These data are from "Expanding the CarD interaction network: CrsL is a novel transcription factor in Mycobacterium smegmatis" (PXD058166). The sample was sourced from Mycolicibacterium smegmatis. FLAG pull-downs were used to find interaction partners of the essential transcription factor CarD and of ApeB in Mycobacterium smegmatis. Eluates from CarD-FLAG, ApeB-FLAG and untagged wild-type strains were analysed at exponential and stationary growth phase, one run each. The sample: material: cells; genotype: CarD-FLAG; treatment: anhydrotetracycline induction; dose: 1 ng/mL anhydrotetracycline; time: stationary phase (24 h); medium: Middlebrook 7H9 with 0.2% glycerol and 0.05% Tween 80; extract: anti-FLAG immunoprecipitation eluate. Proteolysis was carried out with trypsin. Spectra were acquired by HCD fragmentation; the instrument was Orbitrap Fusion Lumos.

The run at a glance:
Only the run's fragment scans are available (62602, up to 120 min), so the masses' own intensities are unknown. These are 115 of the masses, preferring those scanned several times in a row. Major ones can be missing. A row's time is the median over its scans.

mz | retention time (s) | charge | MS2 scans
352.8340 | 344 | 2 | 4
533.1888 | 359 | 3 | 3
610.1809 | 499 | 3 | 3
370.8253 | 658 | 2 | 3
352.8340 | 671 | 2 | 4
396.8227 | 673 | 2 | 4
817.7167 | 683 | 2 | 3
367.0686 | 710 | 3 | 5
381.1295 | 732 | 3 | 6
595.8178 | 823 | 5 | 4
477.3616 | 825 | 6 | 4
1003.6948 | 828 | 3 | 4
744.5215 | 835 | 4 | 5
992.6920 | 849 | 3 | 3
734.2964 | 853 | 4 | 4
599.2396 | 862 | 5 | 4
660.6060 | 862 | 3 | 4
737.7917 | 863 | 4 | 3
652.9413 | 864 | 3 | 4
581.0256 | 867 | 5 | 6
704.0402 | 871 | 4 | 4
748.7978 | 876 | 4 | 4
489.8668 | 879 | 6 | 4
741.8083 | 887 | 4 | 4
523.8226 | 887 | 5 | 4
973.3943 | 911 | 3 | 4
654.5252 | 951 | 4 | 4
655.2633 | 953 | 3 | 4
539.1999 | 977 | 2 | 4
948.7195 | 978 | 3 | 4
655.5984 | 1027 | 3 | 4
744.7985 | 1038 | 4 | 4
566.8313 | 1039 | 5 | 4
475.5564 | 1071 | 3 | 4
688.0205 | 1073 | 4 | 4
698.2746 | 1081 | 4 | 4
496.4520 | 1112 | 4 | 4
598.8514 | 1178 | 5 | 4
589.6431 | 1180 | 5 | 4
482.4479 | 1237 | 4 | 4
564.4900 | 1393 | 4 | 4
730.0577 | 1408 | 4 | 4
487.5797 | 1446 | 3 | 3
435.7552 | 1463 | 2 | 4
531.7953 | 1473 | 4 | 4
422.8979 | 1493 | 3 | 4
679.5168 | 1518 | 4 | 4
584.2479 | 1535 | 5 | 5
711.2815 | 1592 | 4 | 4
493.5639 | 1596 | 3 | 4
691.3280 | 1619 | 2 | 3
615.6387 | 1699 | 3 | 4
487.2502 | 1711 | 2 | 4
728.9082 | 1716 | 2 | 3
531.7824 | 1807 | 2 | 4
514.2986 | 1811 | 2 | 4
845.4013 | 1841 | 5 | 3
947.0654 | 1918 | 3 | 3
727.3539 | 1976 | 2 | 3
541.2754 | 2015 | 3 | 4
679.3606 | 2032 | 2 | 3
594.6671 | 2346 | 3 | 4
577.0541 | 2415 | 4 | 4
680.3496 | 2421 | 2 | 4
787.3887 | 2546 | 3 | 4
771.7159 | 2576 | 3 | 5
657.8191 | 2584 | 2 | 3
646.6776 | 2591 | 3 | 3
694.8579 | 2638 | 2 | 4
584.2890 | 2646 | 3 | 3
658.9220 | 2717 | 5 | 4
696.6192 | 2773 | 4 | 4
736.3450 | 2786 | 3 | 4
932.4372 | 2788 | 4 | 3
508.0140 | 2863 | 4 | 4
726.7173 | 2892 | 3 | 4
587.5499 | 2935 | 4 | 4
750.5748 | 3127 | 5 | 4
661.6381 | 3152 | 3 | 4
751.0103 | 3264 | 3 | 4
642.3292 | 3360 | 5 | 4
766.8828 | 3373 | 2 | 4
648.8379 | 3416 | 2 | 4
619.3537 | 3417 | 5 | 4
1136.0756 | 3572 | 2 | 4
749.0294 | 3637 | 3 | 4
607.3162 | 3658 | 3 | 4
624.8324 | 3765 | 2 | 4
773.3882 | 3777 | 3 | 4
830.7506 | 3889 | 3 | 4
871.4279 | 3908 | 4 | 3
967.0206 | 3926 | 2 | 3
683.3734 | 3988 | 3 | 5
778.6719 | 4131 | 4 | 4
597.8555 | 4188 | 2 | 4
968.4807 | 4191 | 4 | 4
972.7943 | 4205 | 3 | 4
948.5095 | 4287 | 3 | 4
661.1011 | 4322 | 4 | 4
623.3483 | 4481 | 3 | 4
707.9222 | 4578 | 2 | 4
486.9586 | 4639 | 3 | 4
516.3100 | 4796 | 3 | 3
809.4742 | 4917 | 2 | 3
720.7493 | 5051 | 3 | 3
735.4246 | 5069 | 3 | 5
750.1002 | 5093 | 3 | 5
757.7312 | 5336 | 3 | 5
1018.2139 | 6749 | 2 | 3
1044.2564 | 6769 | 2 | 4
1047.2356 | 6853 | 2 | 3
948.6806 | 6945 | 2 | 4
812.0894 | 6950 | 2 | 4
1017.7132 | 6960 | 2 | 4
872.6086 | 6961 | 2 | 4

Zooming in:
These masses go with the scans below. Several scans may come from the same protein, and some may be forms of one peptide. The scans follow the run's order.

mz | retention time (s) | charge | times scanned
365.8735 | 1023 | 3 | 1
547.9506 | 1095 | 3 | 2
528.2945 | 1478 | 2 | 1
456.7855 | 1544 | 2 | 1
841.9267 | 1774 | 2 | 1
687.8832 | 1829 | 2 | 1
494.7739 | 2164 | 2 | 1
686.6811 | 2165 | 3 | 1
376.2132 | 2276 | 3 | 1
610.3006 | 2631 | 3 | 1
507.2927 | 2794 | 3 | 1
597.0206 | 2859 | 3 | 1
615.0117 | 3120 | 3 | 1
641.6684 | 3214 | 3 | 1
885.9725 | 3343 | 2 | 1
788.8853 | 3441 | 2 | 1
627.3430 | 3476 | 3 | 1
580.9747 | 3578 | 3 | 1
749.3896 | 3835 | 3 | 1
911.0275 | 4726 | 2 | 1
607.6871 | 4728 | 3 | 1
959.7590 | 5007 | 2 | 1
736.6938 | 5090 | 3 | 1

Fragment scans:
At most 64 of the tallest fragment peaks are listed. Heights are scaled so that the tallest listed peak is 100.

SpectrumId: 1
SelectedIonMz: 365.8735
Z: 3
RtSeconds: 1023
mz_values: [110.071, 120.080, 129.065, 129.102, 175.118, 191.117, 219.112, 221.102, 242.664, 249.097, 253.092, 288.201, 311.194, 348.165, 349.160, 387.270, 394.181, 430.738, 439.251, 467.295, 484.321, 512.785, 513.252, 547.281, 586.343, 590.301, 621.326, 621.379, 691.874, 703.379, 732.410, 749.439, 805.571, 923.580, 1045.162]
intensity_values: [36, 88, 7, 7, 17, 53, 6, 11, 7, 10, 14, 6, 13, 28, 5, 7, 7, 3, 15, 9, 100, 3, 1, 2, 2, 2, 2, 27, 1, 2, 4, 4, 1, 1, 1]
ID: AFGAQHPVIR (confidence 99%)
Protein: Delta(24)-sterol reductase (MSMEG_6283, A0R5R4)
Fragment matches: 175.118 [y1], 288.201 [y2], 387.270 [y3], 484.321 [y4], 242.664 [y4 2+], 621.379 [y5], 311.194 [y5 2+], 749.439 [y6], 439.251 [y8 2+], 512.785 [y9 2+], 219.112 [b2], 467.295 [y4-NH3], 732.410 [y6-NH3], 430.738 [y8-NH3 2+], 191.117 [a2], 129.065 [GA internal], 394.181 [GAQH internal], 110.071 [immonium H], 120.080 [immonium F]

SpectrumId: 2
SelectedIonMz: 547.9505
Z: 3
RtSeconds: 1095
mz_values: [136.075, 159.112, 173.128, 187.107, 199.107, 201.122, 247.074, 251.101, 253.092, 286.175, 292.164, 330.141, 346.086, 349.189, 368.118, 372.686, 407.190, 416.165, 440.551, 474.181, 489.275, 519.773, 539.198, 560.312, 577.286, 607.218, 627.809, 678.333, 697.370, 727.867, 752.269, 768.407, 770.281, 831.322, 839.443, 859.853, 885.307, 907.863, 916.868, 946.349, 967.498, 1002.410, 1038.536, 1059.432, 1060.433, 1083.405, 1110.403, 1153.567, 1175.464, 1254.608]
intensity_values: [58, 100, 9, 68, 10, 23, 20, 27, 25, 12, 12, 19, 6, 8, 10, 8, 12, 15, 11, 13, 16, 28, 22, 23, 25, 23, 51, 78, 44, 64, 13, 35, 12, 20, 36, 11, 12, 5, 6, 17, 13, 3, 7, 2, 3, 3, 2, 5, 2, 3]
ID: SVVTTDAQAAHAAGVSR with an M+1 precursor (confidence 99%)
Protein: Delta(24)-sterol reductase (MSMEG_6283, A0R5R4)
Fragment matches: 489.275 [y5], 560.312 [y6], 697.370 [y7], 349.189 [y7 2+], 768.407 [y8], 839.443 [y9], 967.498 [y10], 1038.536 [y11], 519.773 [y11 2+], 1153.567 [y12], 577.286 [y12 2+], 1254.608 [y13], 627.809 [y13 2+], 678.333 [y14 2+], 727.867 [y15 2+], 187.107 [b2], 286.175 [b3], 159.112 [a2], 173.128 [VT-CO internal], 201.122 [VT internal]

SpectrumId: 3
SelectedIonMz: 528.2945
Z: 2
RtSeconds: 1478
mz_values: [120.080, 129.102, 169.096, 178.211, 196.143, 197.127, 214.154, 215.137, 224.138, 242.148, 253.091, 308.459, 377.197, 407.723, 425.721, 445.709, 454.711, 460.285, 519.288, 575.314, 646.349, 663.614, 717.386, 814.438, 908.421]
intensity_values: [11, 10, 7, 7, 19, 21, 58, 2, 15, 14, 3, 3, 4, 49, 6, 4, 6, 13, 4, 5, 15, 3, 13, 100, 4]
ID: QIPAADATLR (confidence 99%)
Protein: D-3-phosphoglycerate dehydrogenase (serA, I7FJ29)
Fragment matches: 460.285 [y4], 575.314 [y5], 646.349 [y6], 717.386 [y7], 814.438 [y8], 407.723 [y8 2+], 242.148 [b2], 224.138 [b2-H2O], 214.154 [a2], 519.288 [precursor-H2O 2+], 169.096 [PA internal], 197.127 [TL-H2O internal], 215.137 [TL internal]

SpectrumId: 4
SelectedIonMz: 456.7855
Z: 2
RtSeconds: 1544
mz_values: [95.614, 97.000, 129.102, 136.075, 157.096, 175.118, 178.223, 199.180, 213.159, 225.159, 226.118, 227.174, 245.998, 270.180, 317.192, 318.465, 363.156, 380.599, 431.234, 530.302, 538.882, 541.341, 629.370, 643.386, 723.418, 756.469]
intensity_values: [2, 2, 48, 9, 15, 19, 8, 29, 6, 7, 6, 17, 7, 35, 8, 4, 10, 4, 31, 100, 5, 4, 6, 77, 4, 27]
ID: GVIIVNAAR (confidence 99%)
Protein: D-3-phosphoglycerate dehydrogenase (serA, I7FJ29)
Fragment matches: 175.118 [y1], 317.192 [y3], 431.234 [y4], 530.302 [y5], 643.386 [y6], 756.469 [y7], 157.096 [b2], 270.180 [b3], 129.102 [a2], 199.180 [II-CO internal], 213.159 [VI internal], 227.174 [II internal]

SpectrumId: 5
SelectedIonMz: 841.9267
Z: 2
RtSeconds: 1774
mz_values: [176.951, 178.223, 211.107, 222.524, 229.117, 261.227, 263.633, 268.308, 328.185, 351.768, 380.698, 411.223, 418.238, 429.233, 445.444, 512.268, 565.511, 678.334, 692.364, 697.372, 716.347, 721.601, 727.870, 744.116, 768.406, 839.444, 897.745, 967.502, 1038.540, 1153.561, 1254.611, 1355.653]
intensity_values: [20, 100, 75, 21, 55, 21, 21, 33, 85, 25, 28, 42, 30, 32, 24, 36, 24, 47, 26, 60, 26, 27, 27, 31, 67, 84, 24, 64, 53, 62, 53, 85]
ID: [+42.0106]-SVVTTDAQAAHAAGVSR (confidence 99%)
Protein: Delta(24)-sterol reductase (MSMEG_6283, A0R5R4)
Fragment matches: 418.238 [y4], 697.372 [y7], 768.406 [y8], 839.444 [y9], 967.502 [y10], 1038.540 [y11], 1153.561 [y12], 1254.611 [y13], 1355.653 [y14], 678.334 [y14 2+], 727.870 [y15 2+], 229.117 [b2], 328.185 [b3], 429.233 [b4], 716.347 [b7], 211.107 [b2-H2O], 411.223 [b4-H2O], 512.268 [b5-H2O]

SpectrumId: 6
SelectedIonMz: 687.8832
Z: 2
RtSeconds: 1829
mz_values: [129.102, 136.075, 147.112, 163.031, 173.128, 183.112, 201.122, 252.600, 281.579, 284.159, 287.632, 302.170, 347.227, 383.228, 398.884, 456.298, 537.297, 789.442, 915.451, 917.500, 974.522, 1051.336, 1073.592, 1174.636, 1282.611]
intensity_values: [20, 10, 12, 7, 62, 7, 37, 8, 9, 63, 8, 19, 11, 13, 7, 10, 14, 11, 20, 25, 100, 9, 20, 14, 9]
ID: SLTVGGANNTLTVK (confidence 99%)
Protein: Conserved threonine rich protein (MSMEI_1355, I7FG29)
Fragment matches: 147.112 [y1], 347.227 [y3], 789.442 [y7], 917.500 [y9], 974.522 [y10], 1073.592 [y11], 537.297 [y11 2+], 1174.636 [y12], 201.122 [b2], 302.170 [b3], 915.451 [b10], 129.102 [y1-H2O], 183.112 [b2-H2O], 284.159 [b3-H2O], 383.228 [b4-H2O], 173.128 [a2]

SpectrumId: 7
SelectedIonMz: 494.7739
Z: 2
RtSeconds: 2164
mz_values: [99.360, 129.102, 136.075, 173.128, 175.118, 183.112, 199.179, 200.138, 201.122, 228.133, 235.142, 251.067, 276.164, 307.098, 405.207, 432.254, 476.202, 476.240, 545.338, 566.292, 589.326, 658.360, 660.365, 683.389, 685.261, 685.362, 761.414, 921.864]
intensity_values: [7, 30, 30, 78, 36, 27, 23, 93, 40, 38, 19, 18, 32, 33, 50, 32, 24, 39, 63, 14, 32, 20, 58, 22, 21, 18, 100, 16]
ID: NLTDLGLSR (confidence 95%)
Protein: Thiredoxin (MSMEG_5786, A0R4C6)
Fragment matches: 175.118 [y1], 432.254 [y4], 545.338 [y5], 660.365 [y6], 761.414 [y7], 228.133 [b2], 200.138 [a2], 173.128 [LS-CO internal], 183.112 [LS-H2O internal], 201.122 [LS internal]

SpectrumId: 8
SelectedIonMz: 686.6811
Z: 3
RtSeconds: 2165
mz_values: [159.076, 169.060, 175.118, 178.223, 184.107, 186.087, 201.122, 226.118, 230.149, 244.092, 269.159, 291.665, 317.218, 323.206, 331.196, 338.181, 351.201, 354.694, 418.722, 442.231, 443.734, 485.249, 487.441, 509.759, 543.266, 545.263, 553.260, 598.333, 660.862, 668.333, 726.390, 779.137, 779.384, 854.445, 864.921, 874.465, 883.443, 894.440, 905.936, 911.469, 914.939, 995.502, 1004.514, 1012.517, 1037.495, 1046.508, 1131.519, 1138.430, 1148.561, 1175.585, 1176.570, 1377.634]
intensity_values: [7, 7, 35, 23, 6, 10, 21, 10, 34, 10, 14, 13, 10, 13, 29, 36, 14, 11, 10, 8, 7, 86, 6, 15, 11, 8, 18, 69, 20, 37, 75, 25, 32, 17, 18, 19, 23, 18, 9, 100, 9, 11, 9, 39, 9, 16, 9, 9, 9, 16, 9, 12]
ID: TKTPGPVSDYTGQQIFYR (confidence 99%)
Protein: Delta(24)-sterol reductase (MSMEG_6283, A0R5R4)
Fragment matches: 175.118 [y1], 338.181 [y2], 485.249 [y3], 598.333 [y4], 726.390 [y5], 854.445 [y6], 911.469 [y7], 1012.517 [y8], 1175.585 [y9], 1377.634 [y11], 914.939 [y16 2+], 230.149 [b2], 331.196 [b3], 291.665 [b6 2+], 883.443 [b9], 442.231 [b9 2+], 1046.508 [b10], 894.440 [y7-NH3], 905.936 [y16-H2O 2+], 159.076 [TG internal], 186.087 [GQ internal], 351.201 [PGPV internal], 553.260 [PGPVSD internal]

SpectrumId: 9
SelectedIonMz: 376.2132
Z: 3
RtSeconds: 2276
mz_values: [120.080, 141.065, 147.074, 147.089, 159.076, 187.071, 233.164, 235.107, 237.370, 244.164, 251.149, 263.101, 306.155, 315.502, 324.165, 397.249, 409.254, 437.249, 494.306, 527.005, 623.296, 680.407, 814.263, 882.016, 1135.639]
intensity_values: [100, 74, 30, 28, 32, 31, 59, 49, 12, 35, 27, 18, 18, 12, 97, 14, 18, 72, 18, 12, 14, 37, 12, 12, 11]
ID: ADFISVHLPK (confidence 99%)
Protein: D-3-phosphoglycerate dehydrogenase (serA, I7FJ29)
Fragment matches: 244.164 [y2], 494.306 [y4], 680.407 [y6], 397.249 [y7 2+], 187.071 [b2], 159.076 [a2], 306.155 [SVH-H2O internal], 324.165 [SVH internal], 437.249 [ISVH internal], 120.080 [immonium F]

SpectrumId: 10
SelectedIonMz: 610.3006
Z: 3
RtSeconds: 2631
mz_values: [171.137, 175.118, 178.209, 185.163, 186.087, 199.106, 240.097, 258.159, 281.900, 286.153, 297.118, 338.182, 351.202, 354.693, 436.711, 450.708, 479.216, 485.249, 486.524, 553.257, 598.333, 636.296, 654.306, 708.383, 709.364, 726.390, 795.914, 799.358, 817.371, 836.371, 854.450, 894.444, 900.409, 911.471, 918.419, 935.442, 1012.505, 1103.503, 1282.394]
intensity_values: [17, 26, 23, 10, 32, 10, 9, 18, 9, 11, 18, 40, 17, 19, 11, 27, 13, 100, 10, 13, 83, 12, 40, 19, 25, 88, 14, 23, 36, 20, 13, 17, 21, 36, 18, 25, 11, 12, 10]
Against scan 8, the neutral mass is about 229.14 Da lighter. The peaks in common include that scan's y1, y2, y3, y4, y5, y6 and y7. Moved by the same mass: scan 8's b9 to 654.306 (b7 here), b10 to 817.371 (b8 here).
ID: TPGPVSDYTGQQIFYR (confidence 99%)
Protein: Delta(24)-sterol reductase (MSMEG_6283, A0R5R4)
Fragment matches: 175.118 [y1], 338.182 [y2], 485.249 [y3], 598.333 [y4], 726.390 [y5], 854.450 [y6], 911.471 [y7], 199.106 [b2], 654.306 [b7], 817.371 [b8], 918.419 [b9], 1103.503 [b11], 709.364 [y5-NH3], 894.444 [y7-NH3], 636.296 [b7-H2O], 799.358 [b8-H2O], 900.409 [b9-H2O], 186.087 [GQ internal], 351.202 [PGPV internal], 553.257 [PGPVSD internal]

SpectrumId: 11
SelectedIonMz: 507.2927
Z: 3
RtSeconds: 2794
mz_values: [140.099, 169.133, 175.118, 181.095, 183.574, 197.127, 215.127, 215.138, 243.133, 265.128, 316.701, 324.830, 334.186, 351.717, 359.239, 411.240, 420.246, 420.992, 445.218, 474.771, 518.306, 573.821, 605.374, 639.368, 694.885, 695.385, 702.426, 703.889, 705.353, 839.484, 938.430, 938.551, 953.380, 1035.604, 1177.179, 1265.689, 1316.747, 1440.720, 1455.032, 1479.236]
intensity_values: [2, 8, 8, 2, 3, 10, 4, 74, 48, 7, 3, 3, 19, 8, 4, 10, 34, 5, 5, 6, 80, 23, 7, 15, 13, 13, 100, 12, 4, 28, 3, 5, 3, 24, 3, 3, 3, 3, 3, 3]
ID: IELEPVHPFVALR (confidence 99%)
Protein: Delta(24)-sterol reductase (MSMEG_6283, A0R5R4)
Fragment matches: 175.118 [y1], 359.239 [y3], 605.374 [y5], 702.426 [y6], 351.717 [y6 2+], 839.484 [y7], 420.246 [y7 2+], 938.551 [y8], 1035.604 [y9], 518.306 [y9 2+], 639.368 [y11 2+], 703.889 [y12 2+], 243.133 [b2], 573.821 [y10-H2O 2+], 694.885 [y12-H2O 2+], 215.138 [a2], 169.133 [PV-CO internal], 197.127 [PV internal], 334.186 [PVH internal], 695.385 [y12-H2O 2+ iso1]

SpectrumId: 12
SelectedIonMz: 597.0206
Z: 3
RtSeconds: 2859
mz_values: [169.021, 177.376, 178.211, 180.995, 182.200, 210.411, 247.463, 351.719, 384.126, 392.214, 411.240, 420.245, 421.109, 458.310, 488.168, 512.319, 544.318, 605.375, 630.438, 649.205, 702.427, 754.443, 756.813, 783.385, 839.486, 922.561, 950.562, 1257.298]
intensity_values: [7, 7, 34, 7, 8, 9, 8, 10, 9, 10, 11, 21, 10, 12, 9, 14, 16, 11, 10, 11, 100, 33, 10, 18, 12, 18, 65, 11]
Compared with scan 11, this peptide measures about 269.18 Da heavier. Recurring here: scan 11's y5, y6, y6 2+, y7 and y7 2+. Shifted by that mass: scan 11's b2 to 512.319 (b4 here).
ID: LRIELEPVHPFVALR (confidence 90%)
Protein: Delta(24)-sterol reductase (MSMEG_6283, A0R5R4)
Fragment matches: 458.310 [y4], 605.375 [y5], 702.427 [y6], 351.719 [y6 2+], 839.486 [y7], 420.245 [y7 2+], 512.319 [b4], 754.443 [b6], 950.562 [b8], 544.318 [b9 2+]

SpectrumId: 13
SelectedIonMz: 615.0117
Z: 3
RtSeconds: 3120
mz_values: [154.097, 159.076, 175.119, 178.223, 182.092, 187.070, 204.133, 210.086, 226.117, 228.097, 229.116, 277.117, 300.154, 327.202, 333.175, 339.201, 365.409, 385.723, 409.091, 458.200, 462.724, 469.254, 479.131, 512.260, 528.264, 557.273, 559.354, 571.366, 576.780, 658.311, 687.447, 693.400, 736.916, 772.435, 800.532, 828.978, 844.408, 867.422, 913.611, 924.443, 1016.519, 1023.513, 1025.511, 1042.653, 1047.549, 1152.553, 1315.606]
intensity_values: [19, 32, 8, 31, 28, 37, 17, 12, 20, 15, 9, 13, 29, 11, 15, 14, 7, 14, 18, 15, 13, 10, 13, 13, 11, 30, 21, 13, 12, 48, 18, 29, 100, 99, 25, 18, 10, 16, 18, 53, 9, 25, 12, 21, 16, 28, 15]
ID: GELASEDVEILKLSALR (confidence 99%)
Protein: D-3-phosphoglycerate dehydrogenase (serA, I7FJ29)
Fragment matches: 175.119 [y1], 559.354 [y5], 687.447 [y6], 800.532 [y7], 913.611 [y8], 1042.653 [y9], 571.366 [y10 2+], 693.400 [y12 2+], 736.916 [y13 2+], 772.435 [y14 2+], 828.978 [y15 2+], 187.070 [b2], 300.154 [b3], 159.076 [a2], 229.116 [VE internal]

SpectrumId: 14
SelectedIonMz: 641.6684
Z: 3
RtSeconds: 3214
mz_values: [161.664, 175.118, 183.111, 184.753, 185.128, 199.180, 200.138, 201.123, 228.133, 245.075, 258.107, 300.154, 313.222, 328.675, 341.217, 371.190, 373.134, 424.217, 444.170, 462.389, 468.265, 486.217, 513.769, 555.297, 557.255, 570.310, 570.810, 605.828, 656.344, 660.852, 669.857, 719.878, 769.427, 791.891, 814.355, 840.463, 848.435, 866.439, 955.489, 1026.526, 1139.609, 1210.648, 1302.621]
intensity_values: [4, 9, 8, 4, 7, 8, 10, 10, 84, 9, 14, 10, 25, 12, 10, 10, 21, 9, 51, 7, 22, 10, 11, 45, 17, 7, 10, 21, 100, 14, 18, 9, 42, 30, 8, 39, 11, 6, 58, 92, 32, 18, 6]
ID: GGLIDEQALADAITSGHVR (confidence 99%)
Protein: D-3-phosphoglycerate dehydrogenase (serA, I7FJ29)
Fragment matches: 175.118 [y1], 468.265 [y4], 555.297 [y5], 656.344 [y6], 328.675 [y6 2+], 769.427 [y7], 840.463 [y8], 955.489 [y9], 1026.526 [y10], 513.769 [y10 2+], 1139.609 [y11], 570.310 [y11 2+], 1210.648 [y12], 605.828 [y12 2+], 669.857 [y13 2+], 791.891 [y15 2+], 848.435 [y16 2+], 228.133 [b3], 341.217 [b4], 660.852 [y13-H2O 2+], 200.138 [a3], 313.222 [a4], 185.128 [AL internal], 245.075 [DE internal], 258.107 [EQ internal], 300.154 [LAD internal], 371.190 [ALAD internal], 373.134 [DEQ internal], 444.170 [DEQA internal], 486.217 [IDEQ internal]

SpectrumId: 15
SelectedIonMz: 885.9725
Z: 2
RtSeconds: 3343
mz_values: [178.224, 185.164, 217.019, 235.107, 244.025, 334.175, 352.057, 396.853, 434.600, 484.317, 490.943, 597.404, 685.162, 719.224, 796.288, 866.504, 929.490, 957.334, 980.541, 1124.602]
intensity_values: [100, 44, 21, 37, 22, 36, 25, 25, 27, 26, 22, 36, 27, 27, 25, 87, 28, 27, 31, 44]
ID: SFVAELGSNPGDLPIVR (confidence 90%)
Protein: Sensory box/response regulator (MSMEI_2145, I7FAM6)
Fragment matches: 484.317 [y4], 597.404 [y5], 866.504 [y8], 980.541 [y9], 1124.602 [y11], 235.107 [b2], 334.175 [b3]

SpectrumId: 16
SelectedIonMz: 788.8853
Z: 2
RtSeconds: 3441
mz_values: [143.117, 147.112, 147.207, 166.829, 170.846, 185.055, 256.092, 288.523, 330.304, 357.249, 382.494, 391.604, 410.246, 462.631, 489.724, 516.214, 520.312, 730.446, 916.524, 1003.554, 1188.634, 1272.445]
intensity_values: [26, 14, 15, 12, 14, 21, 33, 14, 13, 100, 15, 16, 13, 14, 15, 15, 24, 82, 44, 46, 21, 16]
ID: DSADGGASWPLYPLK (confidence 99%)
Protein: Delta(24)-sterol reductase (MSMEG_6283, A0R5R4)
Fragment matches: 147.112 [y1], 357.249 [y3], 520.312 [y4], 730.446 [y6], 916.524 [y7], 1003.554 [y8], 1188.634 [y11], 185.055 [b2-H2O], 256.092 [b3-H2O]

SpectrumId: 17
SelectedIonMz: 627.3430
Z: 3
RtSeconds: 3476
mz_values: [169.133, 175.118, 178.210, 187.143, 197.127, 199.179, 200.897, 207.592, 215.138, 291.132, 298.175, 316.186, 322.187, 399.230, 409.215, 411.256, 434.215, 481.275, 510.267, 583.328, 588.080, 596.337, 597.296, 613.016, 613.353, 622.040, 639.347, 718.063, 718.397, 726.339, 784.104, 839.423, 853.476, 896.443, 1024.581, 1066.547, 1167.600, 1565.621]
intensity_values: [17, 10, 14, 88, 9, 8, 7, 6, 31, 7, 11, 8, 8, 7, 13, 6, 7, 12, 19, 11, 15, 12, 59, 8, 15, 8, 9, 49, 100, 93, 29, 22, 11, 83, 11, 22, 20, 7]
ID: TITLGGAVTGLGIESTSFR (confidence 99%)
Protein: Delta(24)-sterol reductase (MSMEG_6283, A0R5R4)
Fragment matches: 175.118 [y1], 322.187 [y2], 409.215 [y3], 510.267 [y4], 597.296 [y5], 726.339 [y6], 839.423 [y7], 896.443 [y8], 1066.547 [y10], 1167.600 [y11], 215.138 [b2], 316.186 [b3], 197.127 [b2-H2O], 298.175 [b3-H2O], 411.256 [b4-H2O], 596.337 [b7-H2O], 853.476 [b10-H2O], 187.143 [a2]

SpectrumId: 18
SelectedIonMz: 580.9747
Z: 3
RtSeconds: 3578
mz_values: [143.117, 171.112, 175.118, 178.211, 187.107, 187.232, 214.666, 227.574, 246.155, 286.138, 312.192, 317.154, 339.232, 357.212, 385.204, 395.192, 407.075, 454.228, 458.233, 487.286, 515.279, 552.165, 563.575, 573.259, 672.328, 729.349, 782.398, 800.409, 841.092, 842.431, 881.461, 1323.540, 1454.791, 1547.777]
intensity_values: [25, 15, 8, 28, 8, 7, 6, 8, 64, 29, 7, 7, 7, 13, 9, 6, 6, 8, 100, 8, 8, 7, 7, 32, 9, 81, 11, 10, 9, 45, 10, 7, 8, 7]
ID: GLDVSGLTGVIGVDPDAR (confidence 99%)
Protein: Delta(24)-sterol reductase (MSMEG_6283, A0R5R4)
Fragment matches: 175.118 [y1], 246.155 [y2], 458.233 [y4], 573.259 [y5], 672.328 [y6], 729.349 [y7], 842.431 [y8], 171.112 [b2], 286.138 [b3], 385.204 [b4], 800.409 [b9], 454.228 [b5-H2O], 782.398 [b9-H2O], 881.461 [b10-H2O], 143.117 [a2], 357.212 [a4], 187.107 [VS internal]

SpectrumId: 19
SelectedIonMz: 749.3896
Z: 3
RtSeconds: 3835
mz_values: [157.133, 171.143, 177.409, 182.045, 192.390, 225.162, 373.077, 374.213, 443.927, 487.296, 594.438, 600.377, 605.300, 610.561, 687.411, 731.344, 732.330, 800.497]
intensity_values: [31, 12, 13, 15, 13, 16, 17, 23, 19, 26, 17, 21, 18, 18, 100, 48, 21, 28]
ID: AINDYLGHTAGDAFISILAQR (confidence 90%)
Protein: Sensory box/response regulator (MSMEI_2145, I7FAM6)
Fragment matches: 374.213 [y3], 487.296 [y4], 600.377 [y5], 687.411 [y6], 800.497 [y7], 157.133 [a2]

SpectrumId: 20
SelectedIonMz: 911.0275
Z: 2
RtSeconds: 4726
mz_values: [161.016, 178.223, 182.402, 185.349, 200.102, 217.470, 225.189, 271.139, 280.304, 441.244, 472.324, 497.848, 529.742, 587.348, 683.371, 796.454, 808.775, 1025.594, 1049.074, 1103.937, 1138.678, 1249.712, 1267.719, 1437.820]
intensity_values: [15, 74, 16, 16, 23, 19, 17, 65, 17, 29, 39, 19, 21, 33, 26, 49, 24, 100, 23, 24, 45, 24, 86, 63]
ID: AAQLGIELLPLDDLLAR (confidence 99%)
Protein: D-3-phosphoglycerate dehydrogenase (serA, I7FJ29)
Fragment matches: 472.324 [y4], 587.348 [y5], 1025.594 [y9], 1138.678 [y10], 1267.719 [y11], 1437.820 [y13], 271.139 [b3], 441.244 [b5], 683.371 [b7], 796.454 [b8], 1249.712 [y11-H2O], 200.102 [AQ internal]

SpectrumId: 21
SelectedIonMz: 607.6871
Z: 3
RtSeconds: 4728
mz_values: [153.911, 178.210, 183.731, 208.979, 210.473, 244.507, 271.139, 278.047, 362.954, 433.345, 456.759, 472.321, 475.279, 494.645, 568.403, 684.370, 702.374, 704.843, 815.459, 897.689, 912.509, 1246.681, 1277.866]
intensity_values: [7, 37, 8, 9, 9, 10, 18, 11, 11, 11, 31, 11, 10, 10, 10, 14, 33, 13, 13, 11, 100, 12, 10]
ID: AAQLGIELLPLDDLLAR (confidence 90%)
Protein: D-3-phosphoglycerate dehydrogenase (serA, I7FJ29)
Fragment matches: 472.321 [y4], 702.374 [y6], 815.459 [y7], 912.509 [y8], 456.759 [y8 2+], 271.139 [b3], 684.370 [y6-H2O]

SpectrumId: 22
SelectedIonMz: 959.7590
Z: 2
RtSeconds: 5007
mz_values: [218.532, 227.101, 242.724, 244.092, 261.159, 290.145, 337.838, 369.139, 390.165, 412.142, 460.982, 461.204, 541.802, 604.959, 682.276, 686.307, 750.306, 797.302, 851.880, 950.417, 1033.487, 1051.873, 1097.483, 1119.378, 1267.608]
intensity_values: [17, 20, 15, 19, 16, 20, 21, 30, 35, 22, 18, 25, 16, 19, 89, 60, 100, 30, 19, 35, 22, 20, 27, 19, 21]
ID: unknown

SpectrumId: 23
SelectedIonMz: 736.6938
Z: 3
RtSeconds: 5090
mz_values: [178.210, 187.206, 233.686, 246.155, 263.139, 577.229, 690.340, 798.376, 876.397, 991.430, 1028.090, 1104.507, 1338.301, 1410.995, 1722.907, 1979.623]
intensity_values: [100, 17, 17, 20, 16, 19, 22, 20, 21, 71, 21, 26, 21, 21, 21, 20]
ID: DAIQEYLSALIDADDETVAR (confidence 90%)
Protein: DUF8174 domain-containing protein (MSMEG_4271, A0R060)
Fragment matches: 246.155 [y2], 690.340 [y6], 876.397 [y8], 991.430 [y9], 1104.507 [y10]

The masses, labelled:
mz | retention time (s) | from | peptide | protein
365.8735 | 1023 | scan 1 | AFGAQHPVIR | Delta(24)-sterol reductase (A0R5R4)
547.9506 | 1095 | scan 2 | SVVTTDAQAAHAAGVSR with an M+1 precursor | Delta(24)-sterol reductase (A0R5R4)
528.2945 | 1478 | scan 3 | QIPAADATLR | serA
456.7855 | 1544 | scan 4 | GVIIVNAAR | serA
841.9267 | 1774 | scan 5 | [+42.0106]-SVVTTDAQAAHAAGVSR | Delta(24)-sterol reductase (A0R5R4)
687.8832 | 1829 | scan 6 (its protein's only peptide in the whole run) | SLTVGGANNTLTVK | Conserved threonine rich protein (I7FG29) (rests on one peptide)
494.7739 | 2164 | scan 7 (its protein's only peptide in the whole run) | NLTDLGLSR | Thiredoxin (A0R4C6) (rests on one peptide)
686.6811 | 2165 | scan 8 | TKTPGPVSDYTGQQIFYR | Delta(24)-sterol reductase (A0R5R4)
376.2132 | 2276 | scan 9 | ADFISVHLPK | serA
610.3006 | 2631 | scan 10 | TPGPVSDYTGQQIFYR | Delta(24)-sterol reductase (A0R5R4)
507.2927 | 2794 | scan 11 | IELEPVHPFVALR | Delta(24)-sterol reductase (A0R5R4)
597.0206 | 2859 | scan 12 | LRIELEPVHPFVALR | Delta(24)-sterol reductase (A0R5R4)
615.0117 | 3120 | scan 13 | GELASEDVEILKLSALR | serA
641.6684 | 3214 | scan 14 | GGLIDEQALADAITSGHVR | serA
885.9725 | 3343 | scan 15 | SFVAELGSNPGDLPIVR | Sensory box/response regulator (I7FAM6)
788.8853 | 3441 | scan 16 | DSADGGASWPLYPLK | Delta(24)-sterol reductase (A0R5R4)
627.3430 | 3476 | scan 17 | TITLGGAVTGLGIESTSFR | Delta(24)-sterol reductase (A0R5R4)
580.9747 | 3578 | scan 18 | GLDVSGLTGVIGVDPDAR | Delta(24)-sterol reductase (A0R5R4)
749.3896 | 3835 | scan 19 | AINDYLGHTAGDAFISILAQR | Sensory box/response regulator (I7FAM6)
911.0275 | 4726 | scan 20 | AAQLGIELLPLDDLLAR | serA
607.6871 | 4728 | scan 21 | AAQLGIELLPLDDLLAR | serA
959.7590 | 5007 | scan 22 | unassigned | -
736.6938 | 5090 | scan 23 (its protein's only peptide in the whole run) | DAIQEYLSALIDADDETVAR | DUF8174 domain-containing protein (A0R060) (rests on one peptide)

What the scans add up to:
- Scans 1, 2, 5, 8, 10, 11, 12, 16, 17 and 18: 9 peptides of Delta(24)-sterol reductase (MSMEG_6283, A0R5R4). These scans cover residues 2-18, 52-69, 101-119, 167-181, 230-247, 282-291 and 368-382 of its 466 residues.
- Scans 3, 4, 9, 13, 14, 20 and 21: 6 peptides of D-3-phosphoglycerate dehydrogenase (serA, I7FJ29). These scans cover residues 116-125, 179-205, 224-251 and 354-370 of its 528 residues.
- Scans 15 and 19: 2 peptides of Sensory box/response regulator (MSMEI_2145, I7FAM6). These scans cover residues 221-241 and 531-547 of its 615 residues.